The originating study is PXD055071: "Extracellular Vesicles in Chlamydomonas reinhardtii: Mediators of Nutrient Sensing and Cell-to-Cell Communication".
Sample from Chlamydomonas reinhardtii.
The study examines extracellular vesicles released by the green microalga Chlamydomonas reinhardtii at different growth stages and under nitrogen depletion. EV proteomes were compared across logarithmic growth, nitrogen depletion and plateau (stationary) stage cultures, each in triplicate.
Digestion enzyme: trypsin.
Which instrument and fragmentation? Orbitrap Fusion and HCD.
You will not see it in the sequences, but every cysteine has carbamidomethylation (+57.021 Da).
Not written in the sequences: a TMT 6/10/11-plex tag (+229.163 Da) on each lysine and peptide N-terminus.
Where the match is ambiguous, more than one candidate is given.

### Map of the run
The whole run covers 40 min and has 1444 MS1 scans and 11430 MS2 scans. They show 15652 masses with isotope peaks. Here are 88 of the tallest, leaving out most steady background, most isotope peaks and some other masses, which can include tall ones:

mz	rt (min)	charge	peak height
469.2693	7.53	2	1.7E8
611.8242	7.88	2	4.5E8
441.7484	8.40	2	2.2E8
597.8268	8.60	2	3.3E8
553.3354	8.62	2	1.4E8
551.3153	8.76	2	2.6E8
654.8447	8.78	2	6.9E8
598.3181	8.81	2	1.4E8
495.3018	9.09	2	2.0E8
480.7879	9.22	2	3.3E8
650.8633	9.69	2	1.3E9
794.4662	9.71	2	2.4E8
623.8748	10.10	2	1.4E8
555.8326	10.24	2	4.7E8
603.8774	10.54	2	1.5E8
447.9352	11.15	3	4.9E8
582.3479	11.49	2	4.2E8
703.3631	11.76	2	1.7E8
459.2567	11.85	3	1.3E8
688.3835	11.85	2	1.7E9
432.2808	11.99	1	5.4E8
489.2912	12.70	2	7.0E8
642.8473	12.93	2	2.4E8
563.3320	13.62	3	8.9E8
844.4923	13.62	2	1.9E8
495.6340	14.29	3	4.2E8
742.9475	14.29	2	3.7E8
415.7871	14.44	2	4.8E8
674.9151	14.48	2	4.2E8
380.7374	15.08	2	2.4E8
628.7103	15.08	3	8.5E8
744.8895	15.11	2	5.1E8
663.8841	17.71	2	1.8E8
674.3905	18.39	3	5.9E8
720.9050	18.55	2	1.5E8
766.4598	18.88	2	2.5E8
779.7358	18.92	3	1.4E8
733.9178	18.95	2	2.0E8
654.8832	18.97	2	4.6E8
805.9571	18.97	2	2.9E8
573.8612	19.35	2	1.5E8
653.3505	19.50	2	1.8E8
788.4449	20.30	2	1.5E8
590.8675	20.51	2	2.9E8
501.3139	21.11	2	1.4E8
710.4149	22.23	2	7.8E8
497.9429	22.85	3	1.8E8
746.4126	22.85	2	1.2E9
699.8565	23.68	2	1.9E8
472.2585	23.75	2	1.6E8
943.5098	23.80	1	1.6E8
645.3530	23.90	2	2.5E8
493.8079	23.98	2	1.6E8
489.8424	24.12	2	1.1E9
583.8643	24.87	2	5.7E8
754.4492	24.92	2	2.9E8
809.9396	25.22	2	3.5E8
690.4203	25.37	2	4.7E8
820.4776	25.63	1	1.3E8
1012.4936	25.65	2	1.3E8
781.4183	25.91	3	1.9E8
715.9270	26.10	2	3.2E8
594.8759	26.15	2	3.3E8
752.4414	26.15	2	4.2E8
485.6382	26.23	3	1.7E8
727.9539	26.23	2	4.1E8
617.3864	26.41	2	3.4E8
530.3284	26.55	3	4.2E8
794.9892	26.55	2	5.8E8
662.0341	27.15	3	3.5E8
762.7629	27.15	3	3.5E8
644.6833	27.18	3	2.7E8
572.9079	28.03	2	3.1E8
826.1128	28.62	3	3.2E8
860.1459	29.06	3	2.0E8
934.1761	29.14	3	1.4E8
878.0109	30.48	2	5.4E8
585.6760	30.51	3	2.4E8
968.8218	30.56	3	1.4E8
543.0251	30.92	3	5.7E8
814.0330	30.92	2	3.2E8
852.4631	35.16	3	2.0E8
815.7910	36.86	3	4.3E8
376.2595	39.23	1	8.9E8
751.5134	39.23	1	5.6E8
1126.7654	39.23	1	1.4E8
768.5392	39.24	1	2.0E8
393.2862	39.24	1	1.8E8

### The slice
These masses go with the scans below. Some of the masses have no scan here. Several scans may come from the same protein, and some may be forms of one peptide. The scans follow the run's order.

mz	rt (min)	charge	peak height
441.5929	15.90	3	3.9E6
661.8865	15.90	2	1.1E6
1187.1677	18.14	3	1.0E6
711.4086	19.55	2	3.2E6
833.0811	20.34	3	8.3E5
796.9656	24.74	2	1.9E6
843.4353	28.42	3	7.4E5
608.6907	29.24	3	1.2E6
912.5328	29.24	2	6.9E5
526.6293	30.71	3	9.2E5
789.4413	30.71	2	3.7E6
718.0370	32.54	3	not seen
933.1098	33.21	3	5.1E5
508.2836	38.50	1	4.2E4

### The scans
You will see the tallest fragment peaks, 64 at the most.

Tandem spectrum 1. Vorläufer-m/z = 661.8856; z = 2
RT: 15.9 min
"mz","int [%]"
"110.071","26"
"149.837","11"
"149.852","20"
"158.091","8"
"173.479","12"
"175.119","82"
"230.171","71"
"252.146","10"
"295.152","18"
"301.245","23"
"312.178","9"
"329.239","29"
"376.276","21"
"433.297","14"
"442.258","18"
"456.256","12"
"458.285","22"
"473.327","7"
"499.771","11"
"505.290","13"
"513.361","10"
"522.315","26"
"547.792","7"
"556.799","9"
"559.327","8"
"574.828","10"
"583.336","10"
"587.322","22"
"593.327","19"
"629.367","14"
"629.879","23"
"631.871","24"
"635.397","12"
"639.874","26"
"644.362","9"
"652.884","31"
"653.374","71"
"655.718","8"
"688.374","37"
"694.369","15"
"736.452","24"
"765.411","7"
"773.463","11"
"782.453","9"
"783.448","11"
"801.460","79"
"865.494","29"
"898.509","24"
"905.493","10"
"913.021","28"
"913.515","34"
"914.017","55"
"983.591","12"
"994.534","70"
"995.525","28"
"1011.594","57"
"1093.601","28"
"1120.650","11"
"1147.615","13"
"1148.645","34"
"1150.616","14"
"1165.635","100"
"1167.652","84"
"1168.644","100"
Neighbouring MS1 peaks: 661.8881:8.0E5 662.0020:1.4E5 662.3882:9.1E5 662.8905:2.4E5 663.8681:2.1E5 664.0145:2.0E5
Ion assignments: 175.119 y1, 801.460 b5, 230.171 intact tag, 653.374 prec-NH3++, 994.534 y8, 1011.594 b7, 688.374 b4, 1148.645 b8, 652.884 prec-H2O++, 329.239 b1, 865.494 y7, 110.071 H immonium, 522.315 y4, 736.452 y6, 898.509 b6, 301.245 a1, 458.285 b2, 587.322 b3, 295.152 y2-NH3, 505.290 y4-NH3, 635.397 y5, 783.448 b5-H2O, 773.463 a5, 574.828 b8++, 312.178 y2, 559.327 a3, 158.091 y1-NH3
Peptide candidates:
* VEETLPIHR (99%)
Source protein: ATP synthase subunit beta, chloroplastic (atpB, P06541)

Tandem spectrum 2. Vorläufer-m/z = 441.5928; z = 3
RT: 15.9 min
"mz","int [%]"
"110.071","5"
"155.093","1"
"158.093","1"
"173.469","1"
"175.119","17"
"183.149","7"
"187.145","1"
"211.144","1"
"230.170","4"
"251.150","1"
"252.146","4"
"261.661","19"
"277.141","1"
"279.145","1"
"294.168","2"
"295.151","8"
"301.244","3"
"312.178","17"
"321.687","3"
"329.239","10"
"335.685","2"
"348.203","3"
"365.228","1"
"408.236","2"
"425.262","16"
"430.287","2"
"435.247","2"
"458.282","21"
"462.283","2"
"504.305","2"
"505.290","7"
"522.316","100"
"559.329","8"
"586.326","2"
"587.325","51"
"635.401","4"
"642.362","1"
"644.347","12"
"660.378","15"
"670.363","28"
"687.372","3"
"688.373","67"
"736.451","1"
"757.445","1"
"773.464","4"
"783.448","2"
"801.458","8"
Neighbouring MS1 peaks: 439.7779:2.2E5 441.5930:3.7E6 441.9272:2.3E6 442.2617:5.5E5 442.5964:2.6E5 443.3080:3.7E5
The same neutral mass as scan 1, in a different charge state and at about the same time. Recurring here: scan 1's b3, b4, b5, y1, y2, y4, y5 and y6.
Ion assignments: 522.316 y4, 688.373 b4, 587.325 b3, 670.363 b4-H2O, 458.282 b2, 261.661 y4++, 175.119 y1, 312.178 y2, 425.262 y3, 660.378 a4, 329.239 b1, 559.329 a3, 801.458 b5, 295.151 y2-NH3, 505.290 y4-NH3, 183.149 LP-CO internal, 110.071 H immonium, 635.401 y5, 773.464 a5, 230.170 intact tag, 301.244 a1, 348.203 PIH internal, 783.448 b5-H2O, 430.287 a2, 294.168 y2-H2O, 504.305 y4-H2O, 408.236 y3-NH3, 158.093 y1-NH3, 211.144 LP internal, 251.150 IH internal, 736.451 y6
Peptide candidates:
* VEETLPIHR (99%)
Source protein: ATP synthase subunit beta, chloroplastic (atpB, P06541)

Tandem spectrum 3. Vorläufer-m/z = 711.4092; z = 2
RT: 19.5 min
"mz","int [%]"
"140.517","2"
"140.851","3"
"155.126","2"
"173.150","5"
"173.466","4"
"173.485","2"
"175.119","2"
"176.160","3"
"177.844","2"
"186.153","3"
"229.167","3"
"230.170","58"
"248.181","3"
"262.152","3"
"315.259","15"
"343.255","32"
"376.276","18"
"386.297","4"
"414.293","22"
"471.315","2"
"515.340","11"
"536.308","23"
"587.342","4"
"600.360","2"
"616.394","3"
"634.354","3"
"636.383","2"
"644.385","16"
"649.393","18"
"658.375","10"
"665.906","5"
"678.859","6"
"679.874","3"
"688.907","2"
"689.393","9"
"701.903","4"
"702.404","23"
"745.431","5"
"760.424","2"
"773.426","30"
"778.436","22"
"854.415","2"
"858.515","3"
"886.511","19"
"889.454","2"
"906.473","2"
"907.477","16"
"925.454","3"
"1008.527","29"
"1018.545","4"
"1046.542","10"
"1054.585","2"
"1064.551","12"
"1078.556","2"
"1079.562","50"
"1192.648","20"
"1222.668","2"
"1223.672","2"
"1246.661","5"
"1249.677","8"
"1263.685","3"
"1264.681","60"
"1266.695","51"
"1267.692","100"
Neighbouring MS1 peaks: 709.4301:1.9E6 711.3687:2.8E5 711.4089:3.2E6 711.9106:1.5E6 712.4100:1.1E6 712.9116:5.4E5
Ion assignments: 230.170 intact tag, 1079.562 y7, 343.255 b1, 773.426 b5, 1008.527 y6, 536.308 y2, 702.404 prec-H2O++, 414.293 b2, 778.436 y4, 886.511 b6, 649.393 y3, 376.276 y1, 907.477 y5, 644.385 b4, 315.259 a1, 515.340 b3, 1046.542 b7, 745.431 a5, 386.297 a2, 1018.545 a7, 858.515 a6, 760.424 y4-H2O
Peptide candidates:
* LATEELCK (99%)
Source protein: NAD-dependent epimerase/dehydratase domain-containing protein (CHLRE_01g019250v5, A8HPS2)

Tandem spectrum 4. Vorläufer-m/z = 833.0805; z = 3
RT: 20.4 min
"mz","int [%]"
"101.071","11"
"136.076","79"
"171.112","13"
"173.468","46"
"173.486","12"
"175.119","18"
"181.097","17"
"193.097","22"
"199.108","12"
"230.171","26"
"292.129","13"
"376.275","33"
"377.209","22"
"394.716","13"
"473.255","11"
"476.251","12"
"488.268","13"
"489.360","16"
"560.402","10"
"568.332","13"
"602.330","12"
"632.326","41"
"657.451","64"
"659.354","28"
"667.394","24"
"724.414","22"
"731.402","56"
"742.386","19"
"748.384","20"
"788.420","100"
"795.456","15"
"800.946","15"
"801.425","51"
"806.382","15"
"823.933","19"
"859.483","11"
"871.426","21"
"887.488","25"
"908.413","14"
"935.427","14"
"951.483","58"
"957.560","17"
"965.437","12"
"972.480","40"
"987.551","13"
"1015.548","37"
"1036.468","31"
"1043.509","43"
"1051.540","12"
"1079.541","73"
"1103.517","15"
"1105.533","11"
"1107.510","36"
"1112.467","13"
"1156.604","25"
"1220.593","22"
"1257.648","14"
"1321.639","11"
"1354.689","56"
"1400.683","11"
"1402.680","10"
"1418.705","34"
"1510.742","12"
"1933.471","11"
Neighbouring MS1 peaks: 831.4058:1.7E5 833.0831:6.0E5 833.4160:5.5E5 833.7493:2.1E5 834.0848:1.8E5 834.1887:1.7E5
Ion assignments: 788.420 b6, 136.076 Y immonium, 1079.541 b8, 951.483 b7, 731.402 b5, 1043.509 y10-CH4SO, 632.326 b4, 972.480 y9-CH4SO, 1015.548 b8-CH4SO, 1107.510 y10, 1418.705 y13, 1036.468 y9, 659.354 y6, 230.171 intact tag, 887.488 b7-CH4SO, 1156.604 y11-CH4SO, 667.394 b5-CH4SO, 1220.593 y11, 377.209 b1, 871.426 y8-CH4SO, 742.386 y7-CH4SO, 175.119 y1, 181.097 PT-H2O internal, 806.382 y7, 935.427 y8, 1257.648 y12-CH4SO, 171.112 AV internal, 292.129 YQ internal, 568.332 b4-CH4SO, 199.108 PT internal, 1051.540 a8, 602.330 y5, 101.071 Q immonium, 1321.639 y12, 1400.683 y13-H2O
Peptide candidates:
* M(+15.99)PSAVGYQPTLATEM(+15.99)GGLQER (99%)
Source protein: ATP synthase subunit beta, chloroplastic (atpB, P06541)

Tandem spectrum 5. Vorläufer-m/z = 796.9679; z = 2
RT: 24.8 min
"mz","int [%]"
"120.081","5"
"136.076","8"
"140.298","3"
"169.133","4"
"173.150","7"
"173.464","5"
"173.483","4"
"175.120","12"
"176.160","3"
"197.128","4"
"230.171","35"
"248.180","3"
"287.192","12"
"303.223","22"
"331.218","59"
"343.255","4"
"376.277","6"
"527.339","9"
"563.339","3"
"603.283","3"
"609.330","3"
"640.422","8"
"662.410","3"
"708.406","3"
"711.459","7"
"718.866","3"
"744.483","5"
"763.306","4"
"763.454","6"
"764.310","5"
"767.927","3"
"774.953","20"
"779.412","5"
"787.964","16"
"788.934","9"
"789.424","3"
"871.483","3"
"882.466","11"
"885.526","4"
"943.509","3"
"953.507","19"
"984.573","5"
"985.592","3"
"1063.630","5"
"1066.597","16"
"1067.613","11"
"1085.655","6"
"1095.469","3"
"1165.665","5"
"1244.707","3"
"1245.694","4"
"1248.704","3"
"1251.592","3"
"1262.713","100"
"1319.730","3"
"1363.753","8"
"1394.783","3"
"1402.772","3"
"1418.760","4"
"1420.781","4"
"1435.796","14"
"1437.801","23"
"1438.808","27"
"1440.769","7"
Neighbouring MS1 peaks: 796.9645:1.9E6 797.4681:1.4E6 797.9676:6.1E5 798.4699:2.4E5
Ion assignments: 1262.713 y12, 331.218 b1, 230.171 intact tag, 303.223 a1, 953.507 y9, 787.964 prec-H2O++, 1066.597 y10, 175.120 y1, 882.466 y8, 1067.613 b9-H2O, 527.339 b3, 136.076 Y immonium, 640.422 b4, 711.459 b5, 1085.655 b9, 1165.665 y11, 169.133 PV-CO internal, 885.526 b7, 197.128 PV internal, 1245.694 y12-NH3, 708.406 y6, 609.330 y5, 1244.707 y12-H2O, 1248.704 b10
Peptide candidates:
* TPVLASSVTYIGR (99%)
Source protein: YHYH domain-containing protein (CHLRE_10g437000v5, A0A2K3DA91)

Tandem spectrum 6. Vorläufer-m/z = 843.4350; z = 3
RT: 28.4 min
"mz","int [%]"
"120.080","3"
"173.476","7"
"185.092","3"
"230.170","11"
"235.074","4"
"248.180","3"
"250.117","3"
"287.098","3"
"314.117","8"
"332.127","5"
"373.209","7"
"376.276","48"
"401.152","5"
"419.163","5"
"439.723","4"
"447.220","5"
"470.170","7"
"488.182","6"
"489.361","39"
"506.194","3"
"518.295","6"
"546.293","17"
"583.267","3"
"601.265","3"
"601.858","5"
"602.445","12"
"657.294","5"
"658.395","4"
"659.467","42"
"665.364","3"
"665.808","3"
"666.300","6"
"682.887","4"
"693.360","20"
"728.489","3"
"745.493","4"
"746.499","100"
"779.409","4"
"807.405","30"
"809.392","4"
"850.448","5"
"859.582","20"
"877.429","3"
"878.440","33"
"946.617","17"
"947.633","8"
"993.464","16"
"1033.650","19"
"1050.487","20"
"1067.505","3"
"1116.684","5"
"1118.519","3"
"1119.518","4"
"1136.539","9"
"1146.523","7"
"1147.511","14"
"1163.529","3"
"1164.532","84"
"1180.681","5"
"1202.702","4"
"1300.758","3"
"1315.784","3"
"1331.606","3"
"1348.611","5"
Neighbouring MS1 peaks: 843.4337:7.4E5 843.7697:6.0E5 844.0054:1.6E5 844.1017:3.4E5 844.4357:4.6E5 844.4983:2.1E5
Ion assignments: 746.499 y5, 1164.532 b9, 376.276 y1, 659.467 y4, 489.361 y2, 878.440 b6, 807.405 b5, 859.582 y6, 1050.487 b8, 693.360 b4, 1033.650 y8, 946.617 y7, 546.293 b3, 993.464 b7, 1147.511 b9-NH3, 602.445 y3, 230.170 intact tag, 1136.539 a9, 314.117 PSM(+15.99)-H2O internal, 1146.523 b9-H2O, 518.295 a3, 419.163 PSM(+15.99)S internal, 850.448 a6, 447.220 b2, 1180.681 y9, 332.127 PSM(+15.99) internal, 1348.611 b11, 1116.684 y9-CH4SO, 682.887 y11++, 235.074 SM(+15.99) internal, 779.409 a5, 287.098 N(+0.98)GN internal, 728.489 y5-H2O, 185.092 PS internal, 506.194 PSM(+15.99)SS internal, 665.364 a4, 120.080 F immonium
Peptide candidates:
* GCVFNAN(+0.98)GNPSM(+15.99)SSISGLIK (99%)
Source protein: YHYH domain-containing protein (CHLRE_10g437000v5, A0A2K3DA91)

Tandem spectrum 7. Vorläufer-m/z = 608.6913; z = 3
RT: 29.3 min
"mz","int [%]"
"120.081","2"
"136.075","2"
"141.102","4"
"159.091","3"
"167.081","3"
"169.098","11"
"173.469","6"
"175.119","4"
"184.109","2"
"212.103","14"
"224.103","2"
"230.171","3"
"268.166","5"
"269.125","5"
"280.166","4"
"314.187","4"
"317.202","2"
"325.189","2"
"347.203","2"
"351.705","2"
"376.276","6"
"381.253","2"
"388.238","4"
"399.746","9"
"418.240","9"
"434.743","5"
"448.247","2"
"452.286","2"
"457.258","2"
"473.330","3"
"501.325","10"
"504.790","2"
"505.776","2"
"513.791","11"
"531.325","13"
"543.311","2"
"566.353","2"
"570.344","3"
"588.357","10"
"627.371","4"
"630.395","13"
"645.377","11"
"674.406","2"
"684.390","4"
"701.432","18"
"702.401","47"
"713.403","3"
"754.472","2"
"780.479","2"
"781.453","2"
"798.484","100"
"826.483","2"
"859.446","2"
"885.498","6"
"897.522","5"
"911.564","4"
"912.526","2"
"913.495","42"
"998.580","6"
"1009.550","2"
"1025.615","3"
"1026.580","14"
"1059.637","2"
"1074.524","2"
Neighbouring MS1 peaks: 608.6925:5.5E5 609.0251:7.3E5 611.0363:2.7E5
Ion assignments: 798.484 y8, 702.401 b6, 913.495 b8, 701.432 y7, 212.103 PN internal, 1026.580 b9, 630.395 y6, 531.325 y5, 169.098 PA internal, 645.377 b5, 501.325 b3, 588.357 b4, 399.746 y8++, 418.240 y4, 998.580 a9, 885.498 a8, 268.166 PAV internal, 269.125 GPN internal, 141.102 PA-CO internal, 388.238 b2, 684.390 b6-H2O, 175.119 y1, 911.564 y9, 627.371 b5-H2O, 230.171 intact tag, 570.344 b4-H2O, 473.330 a3, 1025.615 y10, 504.790 y10-NH3++, 347.203 y3, 317.202 b1, 1009.550 b9-NH3, 184.109 PN-CO internal, 381.253 LPAV internal, 674.406 a6, 325.189 PNL internal, 780.479 y8-H2O, 912.526 prec++, 452.286 PAVLA internal
Peptide candidates:
* SALSGGPNLPAVLATAR (99%)
Source protein: Protein kinase domain-containing protein (CHLRE_09g393650v5, A0A2K3DDD0)

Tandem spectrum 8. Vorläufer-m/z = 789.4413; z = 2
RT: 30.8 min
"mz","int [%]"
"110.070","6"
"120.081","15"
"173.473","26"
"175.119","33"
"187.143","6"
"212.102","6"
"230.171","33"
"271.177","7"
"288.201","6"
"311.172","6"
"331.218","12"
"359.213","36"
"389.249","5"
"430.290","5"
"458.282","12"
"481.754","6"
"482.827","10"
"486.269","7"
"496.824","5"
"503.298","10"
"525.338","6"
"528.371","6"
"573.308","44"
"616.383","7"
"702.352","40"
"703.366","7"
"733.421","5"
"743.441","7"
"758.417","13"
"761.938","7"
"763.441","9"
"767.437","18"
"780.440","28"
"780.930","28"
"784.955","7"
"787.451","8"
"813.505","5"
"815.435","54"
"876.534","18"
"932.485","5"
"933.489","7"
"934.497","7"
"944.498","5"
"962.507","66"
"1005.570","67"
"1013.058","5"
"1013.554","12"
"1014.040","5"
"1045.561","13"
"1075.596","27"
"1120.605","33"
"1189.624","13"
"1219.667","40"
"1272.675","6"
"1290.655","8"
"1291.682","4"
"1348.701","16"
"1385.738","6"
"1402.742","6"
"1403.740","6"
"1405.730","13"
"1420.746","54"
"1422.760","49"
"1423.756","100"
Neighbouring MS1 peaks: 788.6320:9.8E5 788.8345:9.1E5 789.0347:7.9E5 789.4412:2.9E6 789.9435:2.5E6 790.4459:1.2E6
Ion assignments: 1005.570 y8, 962.507 b6, 815.435 b5, 573.308 b3, 702.352 b4, 1219.667 y10, 359.213 b1, 175.119 y1, 230.171 intact tag, 1120.605 y9, 780.440 prec-H2O++, 780.930 prec-NH3++, 1075.596 b7, 876.534 y7, 120.081 F immonium, 1189.624 b8, 458.282 b2, 331.218 a1, 503.298 y4, 763.441 y6, 1290.655 b9, 271.177 y2-NH3, 486.269 y4-NH3, 616.383 y5, 1403.740 b10, 1272.675 b9-H2O, 288.201 y2, 1385.738 b10-H2O, 944.498 b6-H2O, 430.290 a2, 389.249 y3
Peptide candidates:
* EVDEIFINTIR (99%)
Source protein: GMP synthase [glutamine-hydrolyzing] (CHLRE_02g092900v5, Q84UB2)

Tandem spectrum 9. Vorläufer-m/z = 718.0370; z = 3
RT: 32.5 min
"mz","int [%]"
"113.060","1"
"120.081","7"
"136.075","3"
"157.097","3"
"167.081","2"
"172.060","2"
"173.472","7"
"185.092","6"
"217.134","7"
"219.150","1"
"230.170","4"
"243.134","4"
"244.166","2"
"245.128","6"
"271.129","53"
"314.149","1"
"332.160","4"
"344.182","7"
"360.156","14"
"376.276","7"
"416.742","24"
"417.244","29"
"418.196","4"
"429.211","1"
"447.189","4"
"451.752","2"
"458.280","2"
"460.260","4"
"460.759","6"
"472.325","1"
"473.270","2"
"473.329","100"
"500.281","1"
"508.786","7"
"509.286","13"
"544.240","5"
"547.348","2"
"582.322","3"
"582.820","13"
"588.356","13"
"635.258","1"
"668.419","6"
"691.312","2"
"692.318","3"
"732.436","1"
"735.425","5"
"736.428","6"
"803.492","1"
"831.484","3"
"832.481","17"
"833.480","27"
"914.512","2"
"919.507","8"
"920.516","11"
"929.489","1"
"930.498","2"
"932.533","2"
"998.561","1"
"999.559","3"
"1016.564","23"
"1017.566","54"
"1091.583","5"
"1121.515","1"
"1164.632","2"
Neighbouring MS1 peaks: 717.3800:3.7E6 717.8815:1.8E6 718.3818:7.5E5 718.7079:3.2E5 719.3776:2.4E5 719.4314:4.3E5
Ion assignments: no ion series assigned
Peptide candidates: none found

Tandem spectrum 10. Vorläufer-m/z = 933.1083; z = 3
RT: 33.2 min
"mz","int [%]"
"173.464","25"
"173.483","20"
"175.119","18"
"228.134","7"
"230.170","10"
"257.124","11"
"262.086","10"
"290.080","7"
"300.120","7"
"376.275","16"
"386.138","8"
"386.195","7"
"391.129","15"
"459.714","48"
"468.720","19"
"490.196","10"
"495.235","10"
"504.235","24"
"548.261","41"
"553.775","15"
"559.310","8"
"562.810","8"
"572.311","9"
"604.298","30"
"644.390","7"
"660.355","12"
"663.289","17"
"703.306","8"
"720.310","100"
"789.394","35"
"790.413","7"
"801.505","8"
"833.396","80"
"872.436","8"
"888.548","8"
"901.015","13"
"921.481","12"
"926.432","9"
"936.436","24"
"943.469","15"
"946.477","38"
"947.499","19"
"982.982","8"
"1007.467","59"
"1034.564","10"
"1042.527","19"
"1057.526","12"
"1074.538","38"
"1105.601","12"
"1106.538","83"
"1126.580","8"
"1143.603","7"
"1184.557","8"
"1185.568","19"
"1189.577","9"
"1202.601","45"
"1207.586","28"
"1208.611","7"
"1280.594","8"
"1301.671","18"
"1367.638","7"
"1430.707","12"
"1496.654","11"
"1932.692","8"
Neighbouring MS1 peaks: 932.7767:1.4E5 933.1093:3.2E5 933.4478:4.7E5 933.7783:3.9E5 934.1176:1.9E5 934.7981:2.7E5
Ion assignments: 720.310 y6, 1106.538 b9, 833.396 y7, 1007.467 b8, 1202.601 y10, 548.261 y4, 1074.538 y9, 946.477 y8, 789.394 b6, 1207.586 b10, 936.436 b7, 1185.568 y10-NH3, 1301.671 y11, 175.119 y1, 663.289 y5, 391.129 TCE internal, 943.469 b8-CH4SO, 1057.526 y9-NH3, 660.355 b5, 1430.707 y12, 1496.654 b12, 257.124 QQ internal, 230.170 intact tag, 490.196 VTCE internal, 262.086 TC internal, 1189.577 b10-H2O, 559.310 b4, 872.436 b7-CH4SO, 290.080 CE internal, 228.134 VQ internal
Peptide candidates:
* NSAGTEM(+15.99)AVTCEVQQLLGDNCVR (99%)
Source protein: ATP synthase subunit beta, chloroplastic (atpB, P06541)

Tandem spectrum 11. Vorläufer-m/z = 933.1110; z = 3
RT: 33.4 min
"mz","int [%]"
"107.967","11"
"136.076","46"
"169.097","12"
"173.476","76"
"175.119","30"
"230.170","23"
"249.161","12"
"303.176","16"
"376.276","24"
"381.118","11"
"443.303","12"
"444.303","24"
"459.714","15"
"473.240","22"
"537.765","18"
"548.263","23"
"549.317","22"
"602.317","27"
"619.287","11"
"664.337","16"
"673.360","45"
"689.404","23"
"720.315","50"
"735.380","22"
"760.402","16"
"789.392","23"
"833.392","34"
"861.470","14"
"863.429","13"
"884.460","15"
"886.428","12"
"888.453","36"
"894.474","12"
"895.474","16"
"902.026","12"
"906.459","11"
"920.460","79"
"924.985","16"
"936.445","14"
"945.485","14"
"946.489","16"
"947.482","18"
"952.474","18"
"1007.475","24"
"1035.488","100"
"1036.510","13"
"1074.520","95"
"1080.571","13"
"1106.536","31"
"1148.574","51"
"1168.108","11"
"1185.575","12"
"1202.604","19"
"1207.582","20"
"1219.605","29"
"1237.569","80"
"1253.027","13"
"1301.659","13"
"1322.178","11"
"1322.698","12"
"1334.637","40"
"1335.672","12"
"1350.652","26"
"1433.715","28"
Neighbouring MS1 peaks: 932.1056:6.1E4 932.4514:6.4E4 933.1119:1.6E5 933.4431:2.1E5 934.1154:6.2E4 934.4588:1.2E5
Same precursor as scan 10 and at about the same time. Recurring here: that scan's y1, y4, y6, y7, y8, y9, y10 and y11.
Ion assignments: 1074.520 y9, 720.315 y6, 833.392 y7, 1106.536 b9, 175.119 y1, 1007.475 b8, 548.263 y4, 789.392 b6, 230.170 intact tag, 1207.582 b10, 1202.604 y10, 537.765 y9++, 946.489 y8, 936.445 b7, 1301.659 y11, 1185.575 y10-NH3
Peptide candidates:
* NSAGTEM(+15.99)AVTCEVQQLLGDNCVR (99%)
Source protein: ATP synthase subunit beta, chloroplastic (atpB, P06541)

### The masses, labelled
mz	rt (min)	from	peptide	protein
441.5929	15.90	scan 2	VEETLPIHR	atpB
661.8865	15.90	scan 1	VEETLPIHR	atpB
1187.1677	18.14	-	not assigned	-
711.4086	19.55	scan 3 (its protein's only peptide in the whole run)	LATEELCK	NAD-dependent epimerase/dehydratase domain-containing protein (A8HPS2) (rests on one peptide)
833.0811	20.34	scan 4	M(+15.99)PSAVGYQPTLATEM(+15.99)GGLQER	atpB
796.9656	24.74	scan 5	TPVLASSVTYIGR	YHYH domain-containing protein (A0A2K3DA91)
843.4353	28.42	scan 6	GCVFNAN(+0.98)GNPSM(+15.99)SSISGLIK	YHYH domain-containing protein (A0A2K3DA91)
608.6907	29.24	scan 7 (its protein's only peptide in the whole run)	SALSGGPNLPAVLATAR	Protein kinase domain-containing protein (A0A2K3DDD0) (rests on one peptide)
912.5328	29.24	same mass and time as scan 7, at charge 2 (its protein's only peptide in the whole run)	SALSGGPNLPAVLATAR	Protein kinase domain-containing protein (A0A2K3DDD0) (rests on one peptide)
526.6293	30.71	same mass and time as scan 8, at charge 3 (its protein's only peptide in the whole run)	EVDEIFINTIR	GMP synthase [glutamine-hydrolyzing] (Q84UB2) (rests on one peptide)
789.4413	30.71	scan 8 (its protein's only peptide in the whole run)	EVDEIFINTIR	GMP synthase [glutamine-hydrolyzing] (Q84UB2) (rests on one peptide)
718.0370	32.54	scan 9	not assigned	-
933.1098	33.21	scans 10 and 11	NSAGTEM(+15.99)AVTCEVQQLLGDNCVR	atpB
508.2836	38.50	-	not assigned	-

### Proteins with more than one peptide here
- Scans 1, 2, 4, 10 and 11: 3 peptides of ATP synthase subunit beta, chloroplastic (atpB, P06541). These scans cover residues 43-65, 116-124 and 282-302 of its 481 residues.
- Scans 5 and 6: 2 peptides of YHYH domain-containing protein (CHLRE_10g437000v5, A0A2K3DA91). These scans cover residues 83-95 and 232-251 of its 380 residues.